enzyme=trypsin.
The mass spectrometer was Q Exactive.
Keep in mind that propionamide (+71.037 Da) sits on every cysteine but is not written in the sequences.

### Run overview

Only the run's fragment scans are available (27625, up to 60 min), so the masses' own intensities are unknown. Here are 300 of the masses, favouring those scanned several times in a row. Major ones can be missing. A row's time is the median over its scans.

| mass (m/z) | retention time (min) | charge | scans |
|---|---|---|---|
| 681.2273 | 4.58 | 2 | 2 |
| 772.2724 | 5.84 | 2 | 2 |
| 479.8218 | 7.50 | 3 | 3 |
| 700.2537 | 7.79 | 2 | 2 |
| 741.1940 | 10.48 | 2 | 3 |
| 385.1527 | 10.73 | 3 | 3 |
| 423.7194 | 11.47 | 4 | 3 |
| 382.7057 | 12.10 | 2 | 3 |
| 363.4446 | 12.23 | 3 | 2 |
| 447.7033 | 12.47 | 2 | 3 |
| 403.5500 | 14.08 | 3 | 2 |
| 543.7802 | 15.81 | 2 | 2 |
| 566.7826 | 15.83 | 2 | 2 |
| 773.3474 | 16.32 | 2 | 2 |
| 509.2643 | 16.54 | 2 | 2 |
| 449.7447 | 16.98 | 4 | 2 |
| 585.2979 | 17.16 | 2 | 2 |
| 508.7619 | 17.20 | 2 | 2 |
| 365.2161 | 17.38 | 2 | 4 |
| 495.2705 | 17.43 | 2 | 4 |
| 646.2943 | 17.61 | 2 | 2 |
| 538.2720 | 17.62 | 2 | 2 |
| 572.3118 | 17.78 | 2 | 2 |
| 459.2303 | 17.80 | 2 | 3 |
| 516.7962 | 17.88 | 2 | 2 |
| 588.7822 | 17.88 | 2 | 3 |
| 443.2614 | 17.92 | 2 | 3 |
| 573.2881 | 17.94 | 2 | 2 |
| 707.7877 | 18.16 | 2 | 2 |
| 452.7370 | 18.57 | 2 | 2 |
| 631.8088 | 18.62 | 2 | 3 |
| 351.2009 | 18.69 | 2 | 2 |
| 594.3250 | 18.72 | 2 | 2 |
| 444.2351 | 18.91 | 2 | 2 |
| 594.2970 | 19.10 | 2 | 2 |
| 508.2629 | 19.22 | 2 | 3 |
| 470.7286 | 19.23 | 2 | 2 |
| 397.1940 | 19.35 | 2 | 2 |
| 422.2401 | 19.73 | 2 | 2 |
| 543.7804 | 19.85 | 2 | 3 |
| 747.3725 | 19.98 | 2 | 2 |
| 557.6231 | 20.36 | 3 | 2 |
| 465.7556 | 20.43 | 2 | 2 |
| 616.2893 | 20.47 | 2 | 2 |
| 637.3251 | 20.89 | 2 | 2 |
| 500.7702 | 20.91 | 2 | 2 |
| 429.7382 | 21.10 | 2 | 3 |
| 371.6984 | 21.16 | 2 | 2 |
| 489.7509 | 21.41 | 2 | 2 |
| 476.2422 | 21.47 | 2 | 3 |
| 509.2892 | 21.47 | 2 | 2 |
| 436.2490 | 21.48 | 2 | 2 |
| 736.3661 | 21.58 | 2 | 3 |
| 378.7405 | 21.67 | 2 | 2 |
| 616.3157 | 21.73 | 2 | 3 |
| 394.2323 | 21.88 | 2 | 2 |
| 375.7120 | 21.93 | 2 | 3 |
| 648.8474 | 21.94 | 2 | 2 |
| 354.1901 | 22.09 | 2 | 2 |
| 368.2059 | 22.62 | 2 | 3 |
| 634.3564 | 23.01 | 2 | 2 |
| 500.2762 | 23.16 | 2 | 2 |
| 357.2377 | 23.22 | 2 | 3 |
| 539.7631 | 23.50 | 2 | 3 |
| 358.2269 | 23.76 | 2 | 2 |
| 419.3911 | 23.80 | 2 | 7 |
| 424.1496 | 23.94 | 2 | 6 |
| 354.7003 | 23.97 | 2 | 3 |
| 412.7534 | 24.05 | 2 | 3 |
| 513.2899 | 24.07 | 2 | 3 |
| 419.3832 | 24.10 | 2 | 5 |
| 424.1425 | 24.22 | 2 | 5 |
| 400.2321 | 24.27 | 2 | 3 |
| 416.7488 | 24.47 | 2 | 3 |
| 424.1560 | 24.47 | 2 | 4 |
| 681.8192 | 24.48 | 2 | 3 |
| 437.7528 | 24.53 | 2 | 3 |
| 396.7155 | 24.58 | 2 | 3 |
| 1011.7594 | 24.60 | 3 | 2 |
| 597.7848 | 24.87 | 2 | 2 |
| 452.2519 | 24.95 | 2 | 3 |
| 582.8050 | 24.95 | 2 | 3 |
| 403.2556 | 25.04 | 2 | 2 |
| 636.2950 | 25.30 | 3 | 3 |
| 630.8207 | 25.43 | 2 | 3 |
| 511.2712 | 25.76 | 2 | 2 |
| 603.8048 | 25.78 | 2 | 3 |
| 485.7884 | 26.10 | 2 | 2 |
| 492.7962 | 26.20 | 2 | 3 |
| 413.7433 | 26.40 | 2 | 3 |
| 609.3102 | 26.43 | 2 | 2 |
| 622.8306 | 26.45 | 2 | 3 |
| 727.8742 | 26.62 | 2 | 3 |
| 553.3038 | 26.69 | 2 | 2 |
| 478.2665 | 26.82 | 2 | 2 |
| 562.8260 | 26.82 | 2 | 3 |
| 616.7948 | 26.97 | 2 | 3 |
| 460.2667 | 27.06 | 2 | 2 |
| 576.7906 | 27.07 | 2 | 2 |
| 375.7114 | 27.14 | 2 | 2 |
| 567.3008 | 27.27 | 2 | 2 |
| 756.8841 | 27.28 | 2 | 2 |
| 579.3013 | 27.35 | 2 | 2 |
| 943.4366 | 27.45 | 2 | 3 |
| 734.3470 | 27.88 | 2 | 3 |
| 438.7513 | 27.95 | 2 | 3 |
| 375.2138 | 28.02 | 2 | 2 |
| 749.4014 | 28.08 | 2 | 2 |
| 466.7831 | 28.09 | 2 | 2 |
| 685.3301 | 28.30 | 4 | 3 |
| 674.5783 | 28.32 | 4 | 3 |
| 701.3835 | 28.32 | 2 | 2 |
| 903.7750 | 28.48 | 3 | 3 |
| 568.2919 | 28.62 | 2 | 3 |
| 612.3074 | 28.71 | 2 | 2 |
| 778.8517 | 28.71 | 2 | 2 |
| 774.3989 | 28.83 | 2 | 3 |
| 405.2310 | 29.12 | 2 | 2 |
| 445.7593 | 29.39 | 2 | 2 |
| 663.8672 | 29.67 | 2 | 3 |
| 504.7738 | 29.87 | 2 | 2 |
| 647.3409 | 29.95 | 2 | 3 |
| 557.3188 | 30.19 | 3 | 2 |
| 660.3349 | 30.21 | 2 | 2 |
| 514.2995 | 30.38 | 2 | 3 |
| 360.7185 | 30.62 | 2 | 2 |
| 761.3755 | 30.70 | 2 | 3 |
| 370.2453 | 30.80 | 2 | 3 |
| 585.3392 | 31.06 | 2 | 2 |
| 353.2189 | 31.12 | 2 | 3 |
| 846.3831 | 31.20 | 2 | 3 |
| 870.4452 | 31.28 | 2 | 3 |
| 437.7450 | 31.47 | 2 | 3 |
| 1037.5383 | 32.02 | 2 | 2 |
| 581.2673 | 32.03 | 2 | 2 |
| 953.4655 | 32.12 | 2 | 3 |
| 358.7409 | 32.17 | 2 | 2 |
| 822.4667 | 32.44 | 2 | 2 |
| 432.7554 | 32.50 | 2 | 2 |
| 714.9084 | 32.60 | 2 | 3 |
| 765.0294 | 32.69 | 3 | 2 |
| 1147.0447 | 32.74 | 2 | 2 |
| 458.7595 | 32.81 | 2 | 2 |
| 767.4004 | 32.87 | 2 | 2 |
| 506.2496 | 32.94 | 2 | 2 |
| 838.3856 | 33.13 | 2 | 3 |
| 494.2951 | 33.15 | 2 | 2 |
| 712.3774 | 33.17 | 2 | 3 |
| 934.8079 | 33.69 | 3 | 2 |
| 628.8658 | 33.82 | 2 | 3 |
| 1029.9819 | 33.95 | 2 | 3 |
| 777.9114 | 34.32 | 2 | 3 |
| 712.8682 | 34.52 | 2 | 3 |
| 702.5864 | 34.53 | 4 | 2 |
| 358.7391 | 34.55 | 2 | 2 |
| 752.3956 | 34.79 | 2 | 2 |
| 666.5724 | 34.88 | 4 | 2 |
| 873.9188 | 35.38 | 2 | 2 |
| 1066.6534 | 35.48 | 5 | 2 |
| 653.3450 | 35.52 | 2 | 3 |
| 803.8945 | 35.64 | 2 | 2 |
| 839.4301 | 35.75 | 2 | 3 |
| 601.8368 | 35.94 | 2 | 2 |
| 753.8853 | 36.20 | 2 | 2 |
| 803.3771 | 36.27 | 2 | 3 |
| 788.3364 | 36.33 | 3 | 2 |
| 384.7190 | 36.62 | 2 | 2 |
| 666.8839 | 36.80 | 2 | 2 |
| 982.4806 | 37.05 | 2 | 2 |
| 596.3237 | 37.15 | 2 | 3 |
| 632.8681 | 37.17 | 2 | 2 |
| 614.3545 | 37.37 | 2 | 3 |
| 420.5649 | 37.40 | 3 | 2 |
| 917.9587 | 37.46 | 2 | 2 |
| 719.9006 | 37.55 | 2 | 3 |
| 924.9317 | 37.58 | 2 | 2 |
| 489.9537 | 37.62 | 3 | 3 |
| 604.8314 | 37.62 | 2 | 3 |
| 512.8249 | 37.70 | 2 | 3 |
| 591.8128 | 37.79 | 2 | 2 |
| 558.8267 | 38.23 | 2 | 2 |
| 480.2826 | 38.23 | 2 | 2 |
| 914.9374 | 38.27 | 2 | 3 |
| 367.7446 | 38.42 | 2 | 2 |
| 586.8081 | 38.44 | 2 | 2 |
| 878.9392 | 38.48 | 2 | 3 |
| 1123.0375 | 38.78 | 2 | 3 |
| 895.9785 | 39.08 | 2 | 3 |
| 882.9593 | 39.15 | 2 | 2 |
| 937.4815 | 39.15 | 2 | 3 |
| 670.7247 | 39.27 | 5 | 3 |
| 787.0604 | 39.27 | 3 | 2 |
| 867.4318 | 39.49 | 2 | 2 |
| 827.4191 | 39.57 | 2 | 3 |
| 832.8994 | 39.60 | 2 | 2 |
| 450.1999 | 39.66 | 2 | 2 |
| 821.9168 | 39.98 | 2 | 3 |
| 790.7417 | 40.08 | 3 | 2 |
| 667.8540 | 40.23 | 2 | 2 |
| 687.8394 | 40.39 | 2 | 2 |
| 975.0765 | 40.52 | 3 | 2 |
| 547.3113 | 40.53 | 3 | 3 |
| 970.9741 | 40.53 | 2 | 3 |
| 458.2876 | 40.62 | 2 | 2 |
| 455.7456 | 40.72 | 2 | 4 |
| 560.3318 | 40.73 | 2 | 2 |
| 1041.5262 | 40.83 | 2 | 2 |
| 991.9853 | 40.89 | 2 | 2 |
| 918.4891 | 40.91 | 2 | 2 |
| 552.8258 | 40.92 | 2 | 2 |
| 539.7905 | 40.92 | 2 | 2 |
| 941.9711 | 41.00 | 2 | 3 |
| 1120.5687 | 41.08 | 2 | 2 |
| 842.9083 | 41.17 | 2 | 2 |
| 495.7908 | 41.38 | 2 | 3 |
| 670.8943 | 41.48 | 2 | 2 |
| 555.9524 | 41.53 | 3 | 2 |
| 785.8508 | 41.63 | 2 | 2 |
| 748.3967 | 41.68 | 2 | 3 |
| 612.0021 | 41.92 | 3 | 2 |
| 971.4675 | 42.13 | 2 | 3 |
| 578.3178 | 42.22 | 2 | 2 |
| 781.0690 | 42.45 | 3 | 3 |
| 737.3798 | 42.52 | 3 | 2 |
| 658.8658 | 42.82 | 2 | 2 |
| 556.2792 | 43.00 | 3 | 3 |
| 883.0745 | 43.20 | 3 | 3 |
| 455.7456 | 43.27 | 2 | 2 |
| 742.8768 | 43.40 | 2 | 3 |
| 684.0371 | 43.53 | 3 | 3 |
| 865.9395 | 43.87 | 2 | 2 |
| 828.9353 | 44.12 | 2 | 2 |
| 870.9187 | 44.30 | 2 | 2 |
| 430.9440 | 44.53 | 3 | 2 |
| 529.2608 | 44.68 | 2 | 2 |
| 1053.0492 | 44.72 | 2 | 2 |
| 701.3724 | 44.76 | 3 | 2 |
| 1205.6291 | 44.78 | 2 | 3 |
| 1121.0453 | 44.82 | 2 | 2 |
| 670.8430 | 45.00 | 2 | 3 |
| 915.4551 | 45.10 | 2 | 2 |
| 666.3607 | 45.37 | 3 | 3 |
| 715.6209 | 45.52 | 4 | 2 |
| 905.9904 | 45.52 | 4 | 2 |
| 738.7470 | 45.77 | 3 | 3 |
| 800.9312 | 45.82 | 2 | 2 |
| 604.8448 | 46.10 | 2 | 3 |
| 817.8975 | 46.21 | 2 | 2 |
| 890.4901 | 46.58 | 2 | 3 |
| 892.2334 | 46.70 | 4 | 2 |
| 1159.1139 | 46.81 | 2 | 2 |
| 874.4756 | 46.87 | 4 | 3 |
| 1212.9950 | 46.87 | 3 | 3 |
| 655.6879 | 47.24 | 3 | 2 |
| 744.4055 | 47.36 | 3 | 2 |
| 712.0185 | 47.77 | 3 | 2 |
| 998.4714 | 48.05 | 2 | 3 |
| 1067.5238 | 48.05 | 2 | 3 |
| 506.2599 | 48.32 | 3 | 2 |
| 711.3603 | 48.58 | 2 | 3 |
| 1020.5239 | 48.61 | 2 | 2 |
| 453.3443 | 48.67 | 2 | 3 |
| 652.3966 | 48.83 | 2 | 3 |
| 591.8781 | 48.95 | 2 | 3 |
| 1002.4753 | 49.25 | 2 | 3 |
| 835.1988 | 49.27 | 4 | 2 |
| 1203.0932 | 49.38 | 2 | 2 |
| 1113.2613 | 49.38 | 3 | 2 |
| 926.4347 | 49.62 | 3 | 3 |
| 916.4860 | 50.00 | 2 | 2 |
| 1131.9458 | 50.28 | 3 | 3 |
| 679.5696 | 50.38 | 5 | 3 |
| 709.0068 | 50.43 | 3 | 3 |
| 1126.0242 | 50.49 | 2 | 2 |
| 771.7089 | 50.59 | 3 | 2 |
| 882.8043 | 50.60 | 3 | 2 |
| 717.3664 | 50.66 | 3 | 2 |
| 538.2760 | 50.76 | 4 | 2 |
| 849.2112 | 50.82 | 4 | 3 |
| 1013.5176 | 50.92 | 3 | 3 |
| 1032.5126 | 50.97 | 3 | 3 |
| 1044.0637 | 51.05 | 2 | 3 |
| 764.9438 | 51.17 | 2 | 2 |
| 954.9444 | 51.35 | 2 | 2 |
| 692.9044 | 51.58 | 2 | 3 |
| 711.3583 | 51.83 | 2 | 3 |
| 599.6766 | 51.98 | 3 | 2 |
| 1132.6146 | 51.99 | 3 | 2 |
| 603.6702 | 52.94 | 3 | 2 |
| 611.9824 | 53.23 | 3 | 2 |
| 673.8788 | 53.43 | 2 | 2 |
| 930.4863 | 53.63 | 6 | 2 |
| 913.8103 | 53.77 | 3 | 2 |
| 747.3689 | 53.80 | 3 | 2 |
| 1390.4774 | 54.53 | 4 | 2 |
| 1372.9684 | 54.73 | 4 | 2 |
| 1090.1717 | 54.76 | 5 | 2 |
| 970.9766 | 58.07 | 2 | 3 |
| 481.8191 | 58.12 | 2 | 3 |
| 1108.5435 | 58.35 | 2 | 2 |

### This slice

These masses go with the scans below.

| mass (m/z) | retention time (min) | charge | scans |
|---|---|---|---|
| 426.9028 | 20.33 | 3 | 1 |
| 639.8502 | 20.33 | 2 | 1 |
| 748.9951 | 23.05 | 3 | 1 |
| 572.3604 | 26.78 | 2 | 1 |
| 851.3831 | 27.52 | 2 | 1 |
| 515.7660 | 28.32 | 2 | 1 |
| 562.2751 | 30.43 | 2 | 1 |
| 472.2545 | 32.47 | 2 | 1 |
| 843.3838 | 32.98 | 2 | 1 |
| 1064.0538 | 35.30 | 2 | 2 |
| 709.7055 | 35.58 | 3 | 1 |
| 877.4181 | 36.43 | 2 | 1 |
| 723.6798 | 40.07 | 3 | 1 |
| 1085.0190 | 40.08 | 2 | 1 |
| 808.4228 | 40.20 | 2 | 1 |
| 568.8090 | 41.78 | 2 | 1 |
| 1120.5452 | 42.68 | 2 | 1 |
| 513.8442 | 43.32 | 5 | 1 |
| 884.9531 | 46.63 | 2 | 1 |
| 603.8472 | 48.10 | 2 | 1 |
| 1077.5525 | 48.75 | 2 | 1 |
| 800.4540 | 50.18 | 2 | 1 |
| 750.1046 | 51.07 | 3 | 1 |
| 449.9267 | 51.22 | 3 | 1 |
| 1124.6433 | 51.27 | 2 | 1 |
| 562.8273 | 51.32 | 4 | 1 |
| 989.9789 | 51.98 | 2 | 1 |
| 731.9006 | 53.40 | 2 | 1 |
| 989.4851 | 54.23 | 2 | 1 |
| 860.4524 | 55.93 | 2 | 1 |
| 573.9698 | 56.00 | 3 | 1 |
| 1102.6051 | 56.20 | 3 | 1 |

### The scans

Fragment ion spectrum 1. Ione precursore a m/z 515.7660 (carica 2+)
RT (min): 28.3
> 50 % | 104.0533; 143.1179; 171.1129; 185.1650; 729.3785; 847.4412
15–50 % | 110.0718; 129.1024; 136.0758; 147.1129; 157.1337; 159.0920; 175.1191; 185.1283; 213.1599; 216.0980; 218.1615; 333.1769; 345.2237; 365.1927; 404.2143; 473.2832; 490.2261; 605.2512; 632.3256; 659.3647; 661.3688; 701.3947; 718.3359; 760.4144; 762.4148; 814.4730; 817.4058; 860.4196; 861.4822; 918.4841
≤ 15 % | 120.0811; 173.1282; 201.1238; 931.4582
Likeliest peptide: VAMPDLAGEK
Certainty: very strong
Fragment annotation: imm(M) = 104.05, y1-H2O = 129.10, a2 = 143.12, y1 = 147.11, b2 = 171.11, y3 = 333.18, y7++ = 365.19, y4 = 404.21, y6 = 632.33, y7 = 729.38, y8 = 860.42, y9 = 931.46
Likely interfering peptide: VLVLDEADR, 2+, precursor 515.28. Ions: y1 = 175.12, b2 = 213.16, y4 = 490.23, y5 = 605.25, y6 = 718.34, y7 = 817.41

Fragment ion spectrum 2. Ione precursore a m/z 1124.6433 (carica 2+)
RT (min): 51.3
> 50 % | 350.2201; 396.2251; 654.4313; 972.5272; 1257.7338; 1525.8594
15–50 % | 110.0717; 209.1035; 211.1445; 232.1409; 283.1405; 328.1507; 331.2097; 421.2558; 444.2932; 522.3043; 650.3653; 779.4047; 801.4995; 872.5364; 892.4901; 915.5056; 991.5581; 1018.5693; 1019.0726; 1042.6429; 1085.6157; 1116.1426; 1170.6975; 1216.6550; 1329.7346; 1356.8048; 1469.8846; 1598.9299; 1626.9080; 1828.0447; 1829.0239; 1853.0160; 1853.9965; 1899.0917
Likeliest peptide: VLHATQELVSQGLAFPILVGR
Certainty: very strong
Fragment annotation: imm(H) = 110.07, int(HA) = 209.10, int(PI) = 211.14, y2 = 232.14, y3 = 331.21, b3 = 350.22, b4 = 421.26, y4 = 444.29, b5 = 522.30, b6 = 650.37, y6 = 654.43, b7 = 779.40, y7 = 801.50, y8 = 872.54, b8 = 892.49, b9 = 991.56, y19++ = 1018.57, y19++ iso1 = 1019.07, y10 = 1042.64, p-NH3++ = 1116.14, y11 = 1170.70, y12 = 1257.73, y13 = 1356.80, y14 = 1469.88, y15 = 1598.93, y17 = 1828.04

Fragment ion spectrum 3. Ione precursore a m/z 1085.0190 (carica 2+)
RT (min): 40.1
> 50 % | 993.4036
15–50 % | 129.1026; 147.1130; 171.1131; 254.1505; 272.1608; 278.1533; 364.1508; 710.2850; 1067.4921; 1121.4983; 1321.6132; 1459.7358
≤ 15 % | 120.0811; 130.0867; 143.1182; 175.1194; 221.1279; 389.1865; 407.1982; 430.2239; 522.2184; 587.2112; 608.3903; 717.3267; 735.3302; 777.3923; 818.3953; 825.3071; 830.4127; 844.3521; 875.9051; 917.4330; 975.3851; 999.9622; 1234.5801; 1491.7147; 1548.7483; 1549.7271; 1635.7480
Likeliest peptide: GLTFDSGGISIKPADGMDEMK
Certainty: very strong
Fragment annotation: imm(F) = 120.08, y1-H2O = 129.10, y1-NH3 = 130.09, a2 = 143.12, y1 = 147.11, b2 = 171.11, b3-H2O = 254.15, b3 = 272.16, y2 = 278.15, int(TFD) = 364.15, y3-H2O = 389.19, y3 = 407.20, y4 = 522.22, int(PADGMD) = 587.21, y6 = 710.29, b8-H2O = 717.33, b8 = 735.33, y16++ = 818.40, y7 = 825.31, b9-H2O = 830.41, y17++ = 875.91, b10-H2O = 917.43, y9-H2O = 975.39, y9 = 993.40, y19++ = 999.96, y10 = 1121.50, y11 = 1234.58, y12 = 1321.61, b15 = 1459.74, y14 = 1491.71, y15 = 1548.75

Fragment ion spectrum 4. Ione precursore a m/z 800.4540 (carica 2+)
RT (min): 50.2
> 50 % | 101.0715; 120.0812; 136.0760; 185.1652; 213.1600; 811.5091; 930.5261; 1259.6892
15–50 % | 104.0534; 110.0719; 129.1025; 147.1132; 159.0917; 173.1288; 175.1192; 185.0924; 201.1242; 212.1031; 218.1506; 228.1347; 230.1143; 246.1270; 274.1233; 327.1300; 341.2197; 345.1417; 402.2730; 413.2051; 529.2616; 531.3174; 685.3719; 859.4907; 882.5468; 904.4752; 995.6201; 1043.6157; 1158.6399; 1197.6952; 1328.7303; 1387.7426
Likeliest peptide: LVQTDLANTLEAIAK
Certainty: very strong
Fragment annotation: imm(Q) = 101.07, y1-H2O = 129.10, y1 = 147.11, a2 = 185.17, y2-NH3 = 201.12, int(QT-H2O) = 212.10, b2 = 213.16, y2 = 218.15, int(VQ) = 228.13, int(QT) = 230.11, int(QTD-H2O) = 327.13, b3 = 341.22, int(QTD) = 345.14, y4 = 402.27, y5 = 531.32, y13-H2O++ = 685.37, y8 = 859.49, y9 = 930.53, y10 = 1043.62, y11 = 1158.64, y12 = 1259.69, y13 = 1387.74
Likely interfering peptide: VCMSDLAPVDLVIR, 2+, precursor 801.42. Ions: y1 = 175.12, b2 = 274.12, y7 = 811.51, y8 = 882.55, y11 = 1197.70, y12 = 1328.73

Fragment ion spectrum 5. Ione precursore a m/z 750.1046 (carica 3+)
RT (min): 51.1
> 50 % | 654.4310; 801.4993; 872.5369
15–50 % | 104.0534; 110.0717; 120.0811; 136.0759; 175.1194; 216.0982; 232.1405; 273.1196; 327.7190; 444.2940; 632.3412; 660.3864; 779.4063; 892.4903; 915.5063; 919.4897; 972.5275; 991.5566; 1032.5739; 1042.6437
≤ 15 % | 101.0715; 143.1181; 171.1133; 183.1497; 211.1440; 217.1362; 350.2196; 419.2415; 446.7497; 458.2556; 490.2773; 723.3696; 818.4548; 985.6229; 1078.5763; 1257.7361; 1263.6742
Same neutral mass as scan 2, in a different charge state and at about the same time. Shared peaks include scan 2's b9, y2, y4, y6, y7, y8, y10 and y12.
Likeliest peptide: VLHATQELVSQGLAFPILVGR
Certainty: very strong
Fragment annotation: imm(Q) = 101.07, imm(H) = 110.07, imm(F) = 120.08, int(GL-CO) = 143.12, int(GL) = 171.11, y1 = 175.12, int(PI-CO) = 183.15, int(PI) = 211.14, int(SQ) = 216.10, y2 = 232.14, int(SQG) = 273.12, y6++ = 327.72, b3 = 350.22, y4 = 444.29, b8++ = 446.75, b12++ = 632.34, y6 = 654.43, b7 = 779.41, y7 = 801.50, y8 = 872.54, b8 = 892.49, y9 = 985.62, b9 = 991.56, y10 = 1042.64, y12 = 1257.74, b12 = 1263.67

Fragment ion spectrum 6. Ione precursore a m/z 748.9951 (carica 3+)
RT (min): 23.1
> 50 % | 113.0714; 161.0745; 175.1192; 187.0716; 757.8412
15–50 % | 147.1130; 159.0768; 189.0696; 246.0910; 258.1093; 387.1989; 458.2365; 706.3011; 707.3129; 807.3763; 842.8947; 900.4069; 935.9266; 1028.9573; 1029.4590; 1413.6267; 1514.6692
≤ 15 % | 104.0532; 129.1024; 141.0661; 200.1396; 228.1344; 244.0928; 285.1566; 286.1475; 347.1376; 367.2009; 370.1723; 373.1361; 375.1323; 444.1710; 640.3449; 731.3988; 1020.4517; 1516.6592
Likeliest peptide: not identified

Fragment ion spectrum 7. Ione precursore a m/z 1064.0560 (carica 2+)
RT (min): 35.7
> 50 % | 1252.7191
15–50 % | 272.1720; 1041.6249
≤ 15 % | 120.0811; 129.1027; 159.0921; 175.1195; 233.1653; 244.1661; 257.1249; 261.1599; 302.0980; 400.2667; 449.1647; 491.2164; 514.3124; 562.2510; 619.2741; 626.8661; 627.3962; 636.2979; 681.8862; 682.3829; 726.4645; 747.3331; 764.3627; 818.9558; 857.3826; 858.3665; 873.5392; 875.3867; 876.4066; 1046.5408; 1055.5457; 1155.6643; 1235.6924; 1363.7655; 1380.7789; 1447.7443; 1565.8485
Likeliest peptide: FLDDAGQQPNPAFVLNKPR
Certainty: very strong
Fragment annotation: imm(F) = 120.08, y1 = 175.12, a2 = 233.17, int(QQ) = 257.12, b2 = 261.16, y2 = 272.17, int(DDA) = 302.10, y3 = 400.27, b4 = 491.22, y4 = 514.31, b5 = 562.25, b6 = 619.27, y11++ = 626.87, y5 = 627.40, y12-NH3++ = 682.38, y6 = 726.46, b7 = 747.33, y15++ = 818.96, b8-H2O = 857.38, b8-NH3 = 858.37, y7 = 873.54, b8 = 875.39, y9 = 1041.62, p-NH3++ = 1055.55, y10 = 1155.66, y11-NH3 = 1235.69, y11 = 1252.72, y12-NH3 = 1363.77, y12 = 1380.78, y14 = 1565.85

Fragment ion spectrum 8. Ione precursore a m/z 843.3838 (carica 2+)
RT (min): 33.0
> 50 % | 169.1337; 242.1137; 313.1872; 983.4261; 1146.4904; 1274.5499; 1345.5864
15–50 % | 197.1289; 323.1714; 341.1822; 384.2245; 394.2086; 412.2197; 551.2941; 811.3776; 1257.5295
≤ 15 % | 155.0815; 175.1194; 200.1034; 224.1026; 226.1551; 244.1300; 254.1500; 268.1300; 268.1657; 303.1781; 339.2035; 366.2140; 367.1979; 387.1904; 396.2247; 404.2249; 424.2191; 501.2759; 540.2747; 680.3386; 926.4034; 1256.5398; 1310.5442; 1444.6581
Likeliest peptide: SGPVAQYGDMEFTGAR
Certainty: very strong
Fragment annotation: int(GP) = 155.08, int(PV-CO) = 169.13, y1 = 175.12, int(PV) = 197.13, int(AQ) = 200.10, b3-H2O = 224.10, b3 = 242.11, int(GPV) = 254.15, int(PVA) = 268.17, y3 = 303.18, a4 = 313.19, b4-H2O = 323.17, b4 = 341.18, a5 = 384.22, b5-H2O = 394.21, int(PVAQ) = 396.22, y4 = 404.22, b5 = 412.22, b6 = 540.27, y5 = 551.29, y6 = 680.34, y7 = 811.38, y8 = 926.40, y9 = 983.43, y10 = 1146.49, y11-H2O = 1256.54, y11-NH3 = 1257.53, y11 = 1274.55, y12 = 1345.59, y13 = 1444.66

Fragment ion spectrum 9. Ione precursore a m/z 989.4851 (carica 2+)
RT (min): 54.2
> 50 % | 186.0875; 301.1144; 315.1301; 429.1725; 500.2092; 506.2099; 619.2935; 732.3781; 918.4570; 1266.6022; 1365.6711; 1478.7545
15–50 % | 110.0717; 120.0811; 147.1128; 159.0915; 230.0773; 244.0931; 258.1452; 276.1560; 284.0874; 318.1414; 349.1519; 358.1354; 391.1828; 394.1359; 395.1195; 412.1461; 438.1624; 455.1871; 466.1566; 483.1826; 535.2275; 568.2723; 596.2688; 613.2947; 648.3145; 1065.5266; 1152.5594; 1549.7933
Likeliest peptide: ANDQALVNSFWLLDDEK
Certainty: very strong
Fragment annotation: imm(F) = 120.08, y1 = 147.11, imm(W) = 159.09, b2 = 186.09, int(ND) = 230.08, int(DQ) = 244.09, y2-H2O = 258.15, y2 = 276.16, b3-NH3 = 284.09, b3 = 301.11, int(DQA) = 315.13, int(NSF) = 349.15, int(NDQ) = 358.14, y3 = 391.18, b4-NH3 = 412.15, b4 = 429.17, b5-NH3 = 483.18, b5 = 500.21, y4 = 506.21, int(NSFW) = 535.23, y9-NH3++ = 568.27, b6-NH3 = 596.27, b6 = 613.29, y5 = 619.29, y6 = 732.38, y7 = 918.46, y8 = 1065.53, y9 = 1152.56, y10 = 1266.60, y11 = 1365.67, y12 = 1478.75, y13 = 1549.79

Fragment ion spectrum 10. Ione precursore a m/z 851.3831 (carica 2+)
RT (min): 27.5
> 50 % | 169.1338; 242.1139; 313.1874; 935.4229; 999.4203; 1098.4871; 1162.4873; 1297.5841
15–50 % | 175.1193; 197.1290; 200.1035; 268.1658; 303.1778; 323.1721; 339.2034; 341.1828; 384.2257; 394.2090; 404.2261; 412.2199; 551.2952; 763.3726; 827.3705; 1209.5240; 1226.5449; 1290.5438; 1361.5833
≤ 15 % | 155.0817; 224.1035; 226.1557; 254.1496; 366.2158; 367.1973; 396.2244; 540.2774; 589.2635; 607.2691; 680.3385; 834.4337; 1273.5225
Against scan 8, the neutral mass is about 16.00 Da heavier. Recurring here: that scan's b4, b5, b6, y1, y3, y4, y5 and y6. Moved by the same mass: that scan's y7 to 827.37, y9 to 999.42, y10 to 1162.49, y11 to 1290.54, y12 to 1361.58.
Likeliest peptide: SGPVAQYGDM(ox)EFTGAR
Certainty: very strong
Fragment annotation: int(GP) = 155.08, int(PV-CO) = 169.13, y1 = 175.12, int(PV) = 197.13, int(AQ) = 200.10, b3-H2O = 224.10, b3 = 242.11, int(GPV) = 254.15, int(PVA) = 268.17, y3 = 303.18, a4 = 313.19, b4-H2O = 323.17, b4 = 341.18, a5 = 384.23, b5-H2O = 394.21, int(PVAQ) = 396.22, y4 = 404.23, b5 = 412.22, b6 = 540.28, y5 = 551.30, y6 = 680.34, y7-CH4SO = 763.37, y7 = 827.37, y9-CH4SO = 935.42, y9 = 999.42, y10-CH4SO = 1098.49, y10 = 1162.49, y11-CH4SO = 1226.54, y11-NH3 = 1273.52, y11 = 1290.54, y12-CH4SO = 1297.58, y12 = 1361.58

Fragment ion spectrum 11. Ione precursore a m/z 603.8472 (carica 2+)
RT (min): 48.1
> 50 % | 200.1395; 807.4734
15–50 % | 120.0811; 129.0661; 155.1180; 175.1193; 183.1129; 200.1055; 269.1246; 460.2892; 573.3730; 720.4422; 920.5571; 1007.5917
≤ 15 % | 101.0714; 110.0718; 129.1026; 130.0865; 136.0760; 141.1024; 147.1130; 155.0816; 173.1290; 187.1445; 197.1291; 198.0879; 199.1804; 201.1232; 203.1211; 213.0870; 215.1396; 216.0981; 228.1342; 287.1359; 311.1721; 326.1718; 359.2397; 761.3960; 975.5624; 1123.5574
Likeliest peptide: AGASLSFLTALR
Certainty: very strong
Fragment annotation: a2 = 101.07, imm(F) = 120.08, b2 = 129.07, int(SL-CO) = 173.13, y1 = 175.12, int(SL-H2O) = 183.11, int(LT-CO) = 187.14, int(LT-H2O) = 197.13, int(GAS-H2O) = 198.09, b3 = 200.11, int(SL) = 201.12, int(LT) = 215.14, int(GAS) = 216.10, b4-H2O = 269.12, b4 = 287.14, y3 = 359.24, y4 = 460.29, y5 = 573.37, y6 = 720.44, y7 = 807.47, y8 = 920.56, y9 = 1007.59

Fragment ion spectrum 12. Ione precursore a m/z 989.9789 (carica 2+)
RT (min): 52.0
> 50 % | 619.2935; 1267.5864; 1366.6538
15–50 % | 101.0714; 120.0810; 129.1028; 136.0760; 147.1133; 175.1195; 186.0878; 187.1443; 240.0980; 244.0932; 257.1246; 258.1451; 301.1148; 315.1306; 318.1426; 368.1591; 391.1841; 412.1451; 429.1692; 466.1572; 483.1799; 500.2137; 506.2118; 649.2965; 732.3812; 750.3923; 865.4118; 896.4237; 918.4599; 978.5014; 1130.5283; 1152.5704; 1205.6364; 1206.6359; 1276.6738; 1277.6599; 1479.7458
Relative to scan 9, this peptide measures about 0.99 Da heavier. Recurring here: that scan's b5, y1, y3, y4, y5, y6, y7 and y9. Shifted by that mass: that scan's y10 to 1267.59, y11 to 1366.65, y12 to 1479.75.
Likeliest peptide: ANDQALVN(deam)SFWLLDDEK
Certainty: very strong
Fragment annotation: imm(Q) = 101.07, imm(F) = 120.08, y1-H2O = 129.10, y1 = 147.11, b2 = 186.09, int(DQ) = 244.09, y2-H2O = 258.15, b3 = 301.11, int(DQA) = 315.13, y3 = 391.18, b4-NH3 = 412.15, b4 = 429.17, b5-NH3 = 483.18, b5 = 500.21, y4 = 506.21, y5 = 619.29, y6 = 732.38, b9-H2O = 896.42, y7 = 918.46, y9 = 1152.57, y10 = 1267.59, y11 = 1366.65, y12 = 1479.75

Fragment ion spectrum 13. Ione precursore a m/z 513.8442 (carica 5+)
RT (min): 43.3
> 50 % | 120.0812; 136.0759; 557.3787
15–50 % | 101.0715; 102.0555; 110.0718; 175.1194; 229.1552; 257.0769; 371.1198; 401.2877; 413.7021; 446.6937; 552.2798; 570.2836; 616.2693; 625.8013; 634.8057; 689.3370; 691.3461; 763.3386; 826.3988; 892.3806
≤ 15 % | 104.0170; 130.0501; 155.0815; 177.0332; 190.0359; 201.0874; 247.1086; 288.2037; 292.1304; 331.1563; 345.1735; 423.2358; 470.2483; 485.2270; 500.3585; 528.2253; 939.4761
Likeliest peptide: CRPGMFEYQLEAEIHHEFTR isolated at M+1
Certainty: very strong
Fragment annotation: imm(Q) = 101.07, imm(E) = 102.06, imm(H) = 110.07, imm(F) = 120.08, imm(Y) = 136.08, int(PG) = 155.08, y1 = 175.12, int(EA) = 201.09, int(YQ) = 292.13, b2 = 331.16, y5++ = 345.17, y6++ = 413.70, y3 = 423.24, b7++ = 446.69, y7++ = 470.25, b4 = 485.23, b8++ = 528.23, y4 = 552.28, y9++ = 570.28, b5 = 616.27, y10-H2O++ = 625.80, y10++ = 634.81, y5 = 689.34, y11++ = 691.35, b6 = 763.34, y6 = 826.40, b7 = 892.38, y7 = 939.48

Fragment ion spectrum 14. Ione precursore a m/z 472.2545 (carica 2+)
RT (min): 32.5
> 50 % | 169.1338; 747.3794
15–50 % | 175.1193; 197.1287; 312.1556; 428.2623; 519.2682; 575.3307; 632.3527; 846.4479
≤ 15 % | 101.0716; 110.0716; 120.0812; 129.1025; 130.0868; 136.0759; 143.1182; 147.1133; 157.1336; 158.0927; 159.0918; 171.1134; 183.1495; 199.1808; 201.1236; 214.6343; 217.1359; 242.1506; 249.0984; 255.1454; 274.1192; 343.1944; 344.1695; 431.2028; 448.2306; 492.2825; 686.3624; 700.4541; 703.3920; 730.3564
Likeliest peptide: PVDIASWR
Certainty: very strong
Fragment annotation: y1-NH3 = 158.09, imm(W) = 159.09, a2 = 169.13, y1 = 175.12, b2 = 197.13, int(SW) = 274.12, b3 = 312.16, y2-NH3 = 344.17, y3-NH3 = 431.20, y3 = 448.23, y4 = 519.27, y5 = 632.35, y6-NH3 = 730.36, y6 = 747.38, y7 = 846.45

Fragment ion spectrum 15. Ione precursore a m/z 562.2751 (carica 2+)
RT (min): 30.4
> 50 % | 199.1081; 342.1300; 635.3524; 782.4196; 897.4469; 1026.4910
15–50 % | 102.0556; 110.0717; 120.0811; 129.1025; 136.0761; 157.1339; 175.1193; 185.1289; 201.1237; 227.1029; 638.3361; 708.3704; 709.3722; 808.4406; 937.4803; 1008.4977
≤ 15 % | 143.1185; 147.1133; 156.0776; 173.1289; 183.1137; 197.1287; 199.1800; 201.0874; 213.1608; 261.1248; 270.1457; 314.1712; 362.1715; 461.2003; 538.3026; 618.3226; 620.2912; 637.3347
Likeliest peptide: PEDFPYTVR
Certainty: very strong
Fragment annotation: imm(E) = 102.06, imm(F) = 120.08, imm(Y) = 136.08, int(TV-CO) = 173.13, y1 = 175.12, int(TV-H2O) = 183.11, a2 = 199.11, int(TV) = 201.12, b2 = 227.10, int(PY) = 261.12, b3 = 342.13, int(PYT) = 362.17, y4 = 538.30, y5-NH3 = 618.32, y5 = 635.35, y6 = 782.42, y7 = 897.45, y8 = 1026.49

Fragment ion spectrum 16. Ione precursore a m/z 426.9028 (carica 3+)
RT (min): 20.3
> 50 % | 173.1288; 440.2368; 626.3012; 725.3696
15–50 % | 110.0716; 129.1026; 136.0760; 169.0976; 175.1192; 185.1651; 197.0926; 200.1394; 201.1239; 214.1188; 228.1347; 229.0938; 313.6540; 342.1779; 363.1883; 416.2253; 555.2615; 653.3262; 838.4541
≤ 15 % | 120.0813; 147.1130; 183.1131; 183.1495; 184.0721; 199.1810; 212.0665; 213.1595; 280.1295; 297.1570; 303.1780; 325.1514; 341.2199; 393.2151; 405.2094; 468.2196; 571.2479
Likeliest peptide: VNNLIVADHQR
Certainty: very strong
Fragment annotation: imm(H) = 110.07, y1 = 175.12, int(IV-CO) = 185.17, b2-NH3 = 197.09, int(NL-CO) = 200.14, int(IV) = 213.16, b2 = 214.12, int(NL) = 228.13, int(NN) = 229.09, y2 = 303.18, y5++ = 313.65, int(NLI) = 341.22, int(NNL) = 342.18, y6++ = 363.19, y3 = 440.24, y4 = 555.26, y5 = 626.30, y6 = 725.37, y7 = 838.45

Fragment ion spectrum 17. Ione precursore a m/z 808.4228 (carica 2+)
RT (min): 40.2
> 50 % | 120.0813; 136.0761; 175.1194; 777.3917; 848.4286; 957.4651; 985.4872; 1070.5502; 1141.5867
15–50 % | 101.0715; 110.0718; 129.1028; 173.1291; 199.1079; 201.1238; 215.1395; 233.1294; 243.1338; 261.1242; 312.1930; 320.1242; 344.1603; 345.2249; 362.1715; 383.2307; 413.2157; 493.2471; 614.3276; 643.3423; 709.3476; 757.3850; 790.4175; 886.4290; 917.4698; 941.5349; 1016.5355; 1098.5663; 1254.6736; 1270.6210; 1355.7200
Likeliest peptide: YPTLALAENPEELR
Certainty: very strong
Fragment annotation: imm(Y) = 136.08, y1 = 175.12, int(PT) = 199.11, int(TL) = 215.14, a2 = 233.13, int(EL) = 243.13, b2 = 261.12, int(PTL) = 312.19, b3-H2O = 344.16, b3 = 362.17, int(PTLA) = 383.23, y5 = 643.34, y6 = 757.39, y7 = 886.43, y8 = 957.47, b10 = 1070.55, y10 = 1141.59, y11 = 1254.67, y12 = 1355.72
Likely interfering peptide: SLFGDLHAYGPDAVR, 2+, precursor 809.41. Ions: b2 = 201.12, y3 = 345.22, y6 = 614.33, y7 = 777.39, y8 = 848.43, y9 = 985.49, y10 = 1098.57, y12 = 1270.62

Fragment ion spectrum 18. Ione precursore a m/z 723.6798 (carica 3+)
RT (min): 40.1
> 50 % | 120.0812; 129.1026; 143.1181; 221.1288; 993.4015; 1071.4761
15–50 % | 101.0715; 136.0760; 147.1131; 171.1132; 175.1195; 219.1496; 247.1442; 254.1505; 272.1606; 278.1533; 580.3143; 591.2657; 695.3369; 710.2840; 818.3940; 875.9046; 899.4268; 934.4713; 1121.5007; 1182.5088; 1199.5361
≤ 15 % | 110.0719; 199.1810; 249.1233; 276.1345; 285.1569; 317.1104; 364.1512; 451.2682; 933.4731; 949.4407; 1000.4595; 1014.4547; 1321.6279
Same neutral mass as scan 3, at another charge and at about the same time. Shared peaks include that scan's y1, y2, y6, y9, y10, y12, y16++ and y17++.
Likeliest peptide: GLTFDSGGISIKPADGMDEMK
Certainty: very strong
Fragment annotation: imm(F) = 120.08, y1-H2O = 129.10, a2 = 143.12, y1 = 147.11, b2 = 171.11, int(TF-CO) = 221.13, int(TF) = 249.12, b3-H2O = 254.15, b3 = 272.16, y2 = 278.15, int(DSGG) = 317.11, int(TFD) = 364.15, y6 = 710.28, y16++ = 818.39, y17++ = 875.90, y18++ = 949.44, y9 = 993.40, y10 = 1121.50, y12 = 1321.63
Likely interfering peptide: VFQGDGFDEYLR, 2+, precursor 723.34. Ions: y1 = 175.12, b2 = 247.14, y3 = 451.27, y4 = 580.31, y5 = 695.34, y7 = 899.43, y8 = 1014.45, y9 = 1071.48, y10 = 1199.54

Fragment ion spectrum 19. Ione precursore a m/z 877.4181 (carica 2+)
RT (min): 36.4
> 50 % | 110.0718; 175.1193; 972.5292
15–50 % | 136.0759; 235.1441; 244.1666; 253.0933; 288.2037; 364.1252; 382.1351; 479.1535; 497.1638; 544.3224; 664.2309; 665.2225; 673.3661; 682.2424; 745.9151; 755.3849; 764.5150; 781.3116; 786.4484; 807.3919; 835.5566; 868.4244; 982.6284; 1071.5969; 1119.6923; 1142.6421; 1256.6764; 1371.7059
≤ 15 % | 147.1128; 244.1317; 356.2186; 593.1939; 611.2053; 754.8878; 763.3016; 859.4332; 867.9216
Likeliest peptide: EDHDNAVWLEQQLR isolated at M+1
Certainty: very strong
Fragment annotation: imm(H) = 110.07, y1 = 175.12, int(DH) = 253.09, y2 = 288.20, b3-H2O = 364.13, b3 = 382.14, b4-H2O = 479.15, b4 = 497.16, y4 = 544.32, b5-H2O = 593.19, b5 = 611.21, b6-H2O = 664.23, b6-NH3 = 665.22, y5 = 673.37, b6 = 682.24, y12++ = 754.89, y12++ iso1 = 755.38, b7-H2O = 763.30, b7 = 781.31, y6 = 786.45, p-H2O++ = 867.92, p-H2O++ iso1 = 868.42, y7 = 972.53, y8 = 1071.60, y9 = 1142.64, y10 = 1256.68, y11 = 1371.71

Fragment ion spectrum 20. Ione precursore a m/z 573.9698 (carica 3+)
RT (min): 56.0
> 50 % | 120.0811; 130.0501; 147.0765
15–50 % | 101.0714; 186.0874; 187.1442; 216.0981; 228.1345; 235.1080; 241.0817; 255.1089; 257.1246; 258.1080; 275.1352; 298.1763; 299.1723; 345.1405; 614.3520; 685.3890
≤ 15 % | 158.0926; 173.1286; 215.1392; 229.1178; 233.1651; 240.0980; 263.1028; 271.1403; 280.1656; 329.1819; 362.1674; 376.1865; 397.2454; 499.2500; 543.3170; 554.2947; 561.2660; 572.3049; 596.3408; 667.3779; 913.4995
Likeliest peptide: ITTVQAAIDFINASQQ
Certainty: very strong
Fragment annotation: imm(Q) = 101.07, imm(F) = 120.08, y1-NH3 = 130.05, y1 = 147.08, int(NA-CO) = 158.09, int(NA) = 186.09, a2 = 187.14, b2 = 215.14, int(SQ) = 216.10, int(VQ) = 228.13, int(ID) = 229.12, int(DF-CO) = 235.11, y2-H2O = 257.12, y2-NH3 = 258.11, int(DF) = 263.10, int(QAA) = 271.14, y2 = 275.14, b3-H2O = 298.18, int(VQA) = 299.17, int(TVQ) = 329.18, y3-NH3 = 345.14, y3 = 362.17, int(IDF) = 376.19, b4-H2O = 397.25, b5 = 543.32, b6-H2O = 596.34, b6 = 614.35, b7-H2O = 667.38, b7 = 685.39, b9 = 913.50

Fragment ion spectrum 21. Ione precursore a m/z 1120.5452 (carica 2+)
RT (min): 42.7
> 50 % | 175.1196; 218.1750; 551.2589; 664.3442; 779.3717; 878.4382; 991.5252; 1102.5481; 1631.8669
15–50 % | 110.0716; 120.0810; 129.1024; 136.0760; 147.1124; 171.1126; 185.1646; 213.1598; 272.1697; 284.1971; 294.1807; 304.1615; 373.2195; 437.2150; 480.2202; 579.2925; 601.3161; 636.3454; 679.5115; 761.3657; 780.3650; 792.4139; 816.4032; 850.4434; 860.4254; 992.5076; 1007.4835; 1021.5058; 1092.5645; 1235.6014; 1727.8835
Likeliest peptide: AVITATQMM(ox)ESMITNPMPTR isolated at M+1
Certainty: very weak
Other candidates: AVITATQM(ox)MESMITNPMPTR isolated at M+1 [very weak]; AVITATQMMESM(ox)ITNPMPTR isolated at M+1 [very weak]
Localization is not certain.
Fragment annotation under the best match: b2 = 171.11, y1 = 175.12, b3 = 284.20, y3 = 373.22, y5 = 601.32, y7 = 816.40

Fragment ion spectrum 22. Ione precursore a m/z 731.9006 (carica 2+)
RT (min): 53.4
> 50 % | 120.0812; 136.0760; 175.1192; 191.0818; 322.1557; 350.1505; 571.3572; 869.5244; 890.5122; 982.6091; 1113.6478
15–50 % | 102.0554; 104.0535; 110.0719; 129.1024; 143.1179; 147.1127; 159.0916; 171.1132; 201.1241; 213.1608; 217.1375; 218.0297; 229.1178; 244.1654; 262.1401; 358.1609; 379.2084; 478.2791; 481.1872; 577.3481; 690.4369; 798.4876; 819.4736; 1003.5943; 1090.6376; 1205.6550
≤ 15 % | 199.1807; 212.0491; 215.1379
Likeliest peptide: YWMIANIPVSLR
Certainty: very strong
Fragment annotation: imm(M) = 104.05, imm(Y) = 136.08, imm(W) = 159.09, y1 = 175.12, int(SL) = 201.12, a2 = 322.16, b2 = 350.15, b3 = 481.19, y5 = 571.36, y7 = 798.49, y8 = 869.52, y9 = 982.61, y10 = 1113.65

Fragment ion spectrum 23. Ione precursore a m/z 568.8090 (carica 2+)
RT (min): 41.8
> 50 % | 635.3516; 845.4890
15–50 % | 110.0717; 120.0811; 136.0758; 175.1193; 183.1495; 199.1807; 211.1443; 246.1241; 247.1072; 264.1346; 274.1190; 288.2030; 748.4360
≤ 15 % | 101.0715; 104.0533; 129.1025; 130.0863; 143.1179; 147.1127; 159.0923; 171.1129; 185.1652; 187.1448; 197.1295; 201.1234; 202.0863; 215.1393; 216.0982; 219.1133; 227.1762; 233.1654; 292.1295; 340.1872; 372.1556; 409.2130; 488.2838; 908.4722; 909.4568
Likeliest peptide: QYPIFAEIR
Certainty: very strong
Fragment annotation: a1 = 101.07, imm(F) = 120.08, imm(Y) = 136.08, y1 = 175.12, int(PI-CO) = 183.15, int(PI) = 211.14, int(FA) = 219.11, a2 = 264.13, b2-H2O = 274.12, y2 = 288.20, b2 = 292.13, b3-NH3 = 372.16, y4 = 488.28, y5 = 635.35, y6 = 748.44, y7 = 845.49

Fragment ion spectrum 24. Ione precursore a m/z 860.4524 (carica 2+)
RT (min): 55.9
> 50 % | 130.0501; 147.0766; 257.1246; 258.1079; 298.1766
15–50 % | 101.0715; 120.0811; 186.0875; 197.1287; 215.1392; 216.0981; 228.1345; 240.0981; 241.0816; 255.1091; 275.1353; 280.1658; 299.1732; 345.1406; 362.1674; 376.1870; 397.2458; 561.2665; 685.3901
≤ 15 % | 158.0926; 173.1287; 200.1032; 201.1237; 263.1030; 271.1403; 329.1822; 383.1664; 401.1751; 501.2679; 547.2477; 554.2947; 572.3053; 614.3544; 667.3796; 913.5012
The same neutral mass as scan 20, in a different charge state and at about the same time. The peaks in common include scan 20's b2, b6, b7, b9, y1, y2 and y3.
Likeliest peptide: ITTVQAAIDFINASQQ
Certainty: very strong
Fragment annotation: imm(Q) = 101.07, imm(F) = 120.08, y1-NH3 = 130.05, y1 = 147.08, int(NA-CO) = 158.09, int(TV-CO) = 173.13, int(NA) = 186.09, b2-H2O = 197.13, int(QA) = 200.10, int(TV) = 201.12, b2 = 215.14, int(SQ) = 216.10, int(VQ) = 228.13, y2-H2O = 257.12, y2-NH3 = 258.11, int(DF) = 263.10, int(QAA) = 271.14, y2 = 275.14, b3-H2O = 298.18, int(VQA) = 299.17, int(TVQ) = 329.18, y3-NH3 = 345.14, y3 = 362.17, int(IDF) = 376.19, b4-H2O = 397.25, int(NASQ) = 401.18, y5 = 547.25, b6 = 614.35, b7-H2O = 667.38, b7 = 685.39, b9 = 913.50

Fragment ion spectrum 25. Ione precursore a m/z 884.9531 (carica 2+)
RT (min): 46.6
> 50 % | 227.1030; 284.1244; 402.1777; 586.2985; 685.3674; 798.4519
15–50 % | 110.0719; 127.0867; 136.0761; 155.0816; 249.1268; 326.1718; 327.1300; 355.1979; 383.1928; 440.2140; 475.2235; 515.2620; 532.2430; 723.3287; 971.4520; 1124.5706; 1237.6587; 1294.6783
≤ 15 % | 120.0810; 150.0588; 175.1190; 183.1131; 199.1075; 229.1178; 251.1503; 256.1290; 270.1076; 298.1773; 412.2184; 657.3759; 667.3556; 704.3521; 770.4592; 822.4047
Likeliest peptide: TYHIAVLPGDGIGPEVM
Certainty: very strong
Fragment annotation: imm(H) = 110.07, int(PG-CO) = 127.09, imm(Y) = 136.08, y1 = 150.06, int(PG) = 155.08, int(PE-CO) = 199.11, int(PE) = 227.10, int(EV) = 229.12, y2 = 249.13, int(HI) = 251.15, int(PGD) = 270.11, int(GPE) = 284.12, int(PEV) = 326.17, int(PGDG) = 327.13, int(LPGD) = 383.19, b3 = 402.18, int(PGDGI) = 440.21, y4 = 475.22, b4 = 515.26, y5 = 532.24, b5 = 586.30, a6 = 657.38, b6-H2O = 667.36, b6 = 685.37, a7 = 770.46, b7 = 798.45, y10 = 971.45, b11 = 1124.57, b12 = 1237.66, b13 = 1294.68

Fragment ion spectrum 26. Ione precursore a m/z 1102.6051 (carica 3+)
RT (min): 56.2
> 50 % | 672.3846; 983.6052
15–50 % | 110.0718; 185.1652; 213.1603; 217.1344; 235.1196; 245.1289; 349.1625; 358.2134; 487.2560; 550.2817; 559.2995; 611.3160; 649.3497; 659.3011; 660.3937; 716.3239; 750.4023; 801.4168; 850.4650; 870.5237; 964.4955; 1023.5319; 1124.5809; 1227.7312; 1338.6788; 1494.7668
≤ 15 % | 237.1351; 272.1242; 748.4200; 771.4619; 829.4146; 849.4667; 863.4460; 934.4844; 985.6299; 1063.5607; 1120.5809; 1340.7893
Likeliest peptide: LVVPHNPIIPFIEGDGIGVDVTPAMIHVVDAA
Certainty: strong
Fragment annotation: imm(H) = 110.07, a2 = 185.17, b2 = 213.16, int(PF-CO) = 217.13, int(PH) = 235.12, int(HV) = 237.14, int(PF) = 245.13, int(GVD) = 272.12, int(PHN) = 349.16, int(IPF) = 358.21, int(PFIE) = 487.26, int(PAMIH) = 550.28, int(PHNPI) = 559.30, y6 = 611.32, int(PAMIHV) = 649.35, int(PFIEGD) = 659.30, int(PHNPII) = 672.38, b8 = 870.52, b9 = 983.61, y10 = 1023.53, y11 = 1124.58, b11 = 1227.73, y13 = 1338.68, y15 = 1494.77

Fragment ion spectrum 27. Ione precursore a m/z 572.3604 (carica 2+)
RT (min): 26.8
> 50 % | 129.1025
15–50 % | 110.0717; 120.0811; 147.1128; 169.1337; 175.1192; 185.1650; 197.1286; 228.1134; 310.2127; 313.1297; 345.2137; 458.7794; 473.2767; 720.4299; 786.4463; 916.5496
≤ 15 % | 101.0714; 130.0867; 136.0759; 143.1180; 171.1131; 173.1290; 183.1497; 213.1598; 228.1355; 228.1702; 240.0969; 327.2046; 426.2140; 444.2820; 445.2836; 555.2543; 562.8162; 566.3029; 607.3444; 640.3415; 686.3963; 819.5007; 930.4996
Likeliest peptide: KVPVIYVPTK
Certainty: very strong
Fragment annotation: y1-H2O = 129.10, y1-NH3 = 130.09, imm(Y) = 136.08, y1 = 147.11, b2 = 228.17, int(PVI) = 310.21, y3-H2O = 327.20, y3 = 345.21, y4 = 444.28, y8++ = 458.78, int(PVIY) = 473.28, y5 = 607.34, y6 = 720.43, y7 = 819.50, y8 = 916.55

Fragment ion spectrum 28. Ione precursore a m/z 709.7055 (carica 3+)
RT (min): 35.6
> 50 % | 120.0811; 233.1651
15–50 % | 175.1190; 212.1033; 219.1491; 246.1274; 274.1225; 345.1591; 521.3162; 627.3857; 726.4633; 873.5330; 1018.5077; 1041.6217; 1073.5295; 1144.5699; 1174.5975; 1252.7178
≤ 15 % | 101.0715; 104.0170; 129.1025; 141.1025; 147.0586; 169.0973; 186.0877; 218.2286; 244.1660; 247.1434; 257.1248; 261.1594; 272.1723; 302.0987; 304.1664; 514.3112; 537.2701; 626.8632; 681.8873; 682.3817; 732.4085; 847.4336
The same neutral mass as scan 7, at another charge and at about the same time. The peaks in common include scan 7's y1, y2, y4, y6, y7, y9, y11 and y11++.
Likeliest peptide: FLDDAGQQPNPAFVLNKPR
Certainty: very strong
Fragment annotation: imm(Q) = 101.07, imm(F) = 120.08, int(PA-CO) = 141.10, int(PA) = 169.10, y1 = 175.12, int(GQ) = 186.09, int(PN) = 212.10, int(FV-CO) = 219.15, a2 = 233.17, int(FV) = 247.14, int(QQ) = 257.12, b2 = 261.16, y2 = 272.17, int(DDA) = 302.10, y4 = 514.31, y9++ = 521.32, y11++ = 626.86, y12-NH3++ = 682.38, y6 = 726.46, y7 = 873.53, y9 = 1041.62, y11 = 1252.72

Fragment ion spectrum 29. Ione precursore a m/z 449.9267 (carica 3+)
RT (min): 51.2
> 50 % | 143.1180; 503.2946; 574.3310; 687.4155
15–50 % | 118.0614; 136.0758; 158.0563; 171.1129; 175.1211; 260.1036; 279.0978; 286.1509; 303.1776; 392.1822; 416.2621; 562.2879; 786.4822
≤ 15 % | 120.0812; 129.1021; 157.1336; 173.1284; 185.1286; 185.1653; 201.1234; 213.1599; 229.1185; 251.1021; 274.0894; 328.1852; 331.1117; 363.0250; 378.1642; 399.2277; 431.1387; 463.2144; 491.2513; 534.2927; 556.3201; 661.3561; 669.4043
Likeliest peptide: AVYDIVLASLQR
Certainty: very strong
Fragment annotation: imm(Y) = 136.08, a2 = 143.12, int(LA-CO) = 157.13, b2 = 171.11, int(SL-CO) = 173.13, y1 = 175.12, int(LA) = 185.13, int(IV-CO) = 185.17, int(SL) = 201.12, int(IV) = 213.16, int(DI) = 229.12, int(YD-CO) = 251.10, int(YD) = 279.10, y2-NH3 = 286.15, y2 = 303.18, int(DIV) = 328.19, int(VYD) = 378.16, int(YDI) = 392.18, y3 = 416.26, int(VYDI) = 491.25, y4 = 503.29, a5 = 534.29, y5-H2O = 556.32, b5 = 562.29, y5 = 574.33, b6 = 661.36, y6-H2O = 669.40, y6 = 687.42, y7 = 786.48

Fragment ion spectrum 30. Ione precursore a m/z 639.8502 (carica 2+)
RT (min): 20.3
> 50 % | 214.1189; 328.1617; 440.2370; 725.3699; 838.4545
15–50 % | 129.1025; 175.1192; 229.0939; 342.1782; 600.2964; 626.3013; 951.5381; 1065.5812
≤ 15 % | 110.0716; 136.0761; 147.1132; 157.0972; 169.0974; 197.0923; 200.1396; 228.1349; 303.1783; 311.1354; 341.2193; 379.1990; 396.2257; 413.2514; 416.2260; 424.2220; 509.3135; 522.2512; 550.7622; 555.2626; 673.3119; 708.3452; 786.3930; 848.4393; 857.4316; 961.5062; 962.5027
Same neutral mass as scan 16, at another charge and at about the same time. Recurring here: that scan's b2, y1, y2, y3, y4, y5, y6 and y7.
Likeliest peptide: VNNLIVADHQR
Certainty: very strong
Fragment annotation: imm(H) = 110.07, y1 = 175.12, b2-NH3 = 197.09, int(NL-CO) = 200.14, b2 = 214.12, int(NL) = 228.13, int(NN) = 229.09, y2 = 303.18, b3-NH3 = 311.14, b3 = 328.16, int(NLI) = 341.22, int(NNL) = 342.18, b4-NH3 = 424.22, y3 = 440.24, y4 = 555.26, y5 = 626.30, y6-NH3 = 708.35, y6 = 725.37, y7 = 838.45, y8 = 951.54, y9 = 1065.58

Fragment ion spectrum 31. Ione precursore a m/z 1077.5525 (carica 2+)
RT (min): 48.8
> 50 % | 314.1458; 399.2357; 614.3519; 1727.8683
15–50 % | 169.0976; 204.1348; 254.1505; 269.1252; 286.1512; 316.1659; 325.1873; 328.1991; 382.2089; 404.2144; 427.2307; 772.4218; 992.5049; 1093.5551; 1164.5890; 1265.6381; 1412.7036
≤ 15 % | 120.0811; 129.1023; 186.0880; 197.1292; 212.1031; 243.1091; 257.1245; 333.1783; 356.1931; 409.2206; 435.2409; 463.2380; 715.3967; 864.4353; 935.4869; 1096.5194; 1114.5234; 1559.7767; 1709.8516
Likeliest peptide: AGGAGIPAFFTATGYGTPIAEGK
Certainty: very strong
Fragment annotation: imm(F) = 120.08, y1-H2O = 129.10, int(PA) = 169.10, b3 = 186.09, y2 = 204.13, int(GGAG) = 243.11, b4 = 257.12, a5 = 286.15, b5 = 314.15, int(PAF) = 316.17, y3 = 333.18, a6 = 399.24, y4 = 404.21, b6-H2O = 409.22, b6 = 427.23, int(PAFF) = 463.24, y6 = 614.35, y7 = 715.40, y8 = 772.42, y17++ = 864.44, y9 = 935.49, y10 = 992.50, y11 = 1093.56, y12 = 1164.59, y13 = 1265.64, y14 = 1412.70, y15 = 1559.78, y17-H2O = 1709.85, y17 = 1727.87

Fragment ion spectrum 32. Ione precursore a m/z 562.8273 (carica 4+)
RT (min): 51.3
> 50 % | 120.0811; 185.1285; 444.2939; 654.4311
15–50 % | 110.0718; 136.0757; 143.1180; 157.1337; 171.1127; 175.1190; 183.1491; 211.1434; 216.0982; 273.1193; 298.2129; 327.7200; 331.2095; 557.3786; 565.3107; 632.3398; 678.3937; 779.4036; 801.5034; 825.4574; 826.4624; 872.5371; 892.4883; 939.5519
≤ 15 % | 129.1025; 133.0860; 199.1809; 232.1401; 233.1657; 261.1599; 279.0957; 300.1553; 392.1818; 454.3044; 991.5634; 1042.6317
The same neutral mass as scan 2, in a different charge state and at about the same time. Shared peaks include that scan's b9, y2, y3, y4, y6, y7, y8 and y10.
Likeliest peptide: VLHATQELVSQGLAFPILVGR
Certainty: very strong
Fragment annotation: imm(H) = 110.07, imm(F) = 120.08, int(GL-CO) = 143.12, int(LA-CO) = 157.13, int(GL) = 171.11, y1 = 175.12, int(PI-CO) = 183.15, int(LA) = 185.13, int(PI) = 211.14, int(SQ) = 216.10, y2 = 232.14, int(SQG) = 273.12, y6++ = 327.72, y3 = 331.21, y4 = 444.29, y5 = 557.38, b12++ = 632.34, y6 = 654.43, b7 = 779.40, y7 = 801.50, y8 = 872.54, b8 = 892.49, b9 = 991.56, y10 = 1042.63

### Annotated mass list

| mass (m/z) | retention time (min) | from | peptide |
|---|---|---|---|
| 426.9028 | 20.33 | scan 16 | VNNLIVADHQR |
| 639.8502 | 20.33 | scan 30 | VNNLIVADHQR |
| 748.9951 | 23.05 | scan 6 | not assigned |
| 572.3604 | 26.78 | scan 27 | KVPVIYVPTK |
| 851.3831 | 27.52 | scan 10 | SGPVAQYGDM(ox)EFTGAR |
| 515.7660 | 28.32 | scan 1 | VAMPDLAGEK |
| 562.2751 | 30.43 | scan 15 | PEDFPYTVR |
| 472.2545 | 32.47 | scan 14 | PVDIASWR |
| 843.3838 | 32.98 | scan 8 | SGPVAQYGDMEFTGAR |
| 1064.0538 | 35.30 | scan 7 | FLDDAGQQPNPAFVLNKPR |
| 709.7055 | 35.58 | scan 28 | FLDDAGQQPNPAFVLNKPR |
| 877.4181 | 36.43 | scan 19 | EDHDNAVWLEQQLR isolated at M+1 |
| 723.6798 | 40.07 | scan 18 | GLTFDSGGISIKPADGMDEMK |
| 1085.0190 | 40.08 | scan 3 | GLTFDSGGISIKPADGMDEMK |
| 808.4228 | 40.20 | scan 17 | YPTLALAENPEELR |
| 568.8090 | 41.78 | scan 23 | QYPIFAEIR |
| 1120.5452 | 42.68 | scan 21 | AVITATQMM(ox)ESMITNPMPTR isolated at M+1 (only a guess) |
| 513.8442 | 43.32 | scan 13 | CRPGMFEYQLEAEIHHEFTR isolated at M+1 |
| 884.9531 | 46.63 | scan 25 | TYHIAVLPGDGIGPEVM |
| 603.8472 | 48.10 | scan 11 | AGASLSFLTALR |
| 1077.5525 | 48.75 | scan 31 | AGGAGIPAFFTATGYGTPIAEGK |
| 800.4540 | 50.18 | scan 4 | LVQTDLANTLEAIAK |
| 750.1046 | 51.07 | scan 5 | VLHATQELVSQGLAFPILVGR |
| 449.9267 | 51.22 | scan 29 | AVYDIVLASLQR |
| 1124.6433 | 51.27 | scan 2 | VLHATQELVSQGLAFPILVGR |
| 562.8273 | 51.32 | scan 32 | VLHATQELVSQGLAFPILVGR |
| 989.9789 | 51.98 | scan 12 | ANDQALVN(deam)SFWLLDDEK |
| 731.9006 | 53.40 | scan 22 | YWMIANIPVSLR |
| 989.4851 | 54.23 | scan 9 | ANDQALVNSFWLLDDEK |
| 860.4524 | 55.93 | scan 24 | ITTVQAAIDFINASQQ |
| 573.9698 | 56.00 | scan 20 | ITTVQAAIDFINASQQ |
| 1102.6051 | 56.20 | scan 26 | LVVPHNPIIPFIEGDGIGVDVTPAMIHVVDAA |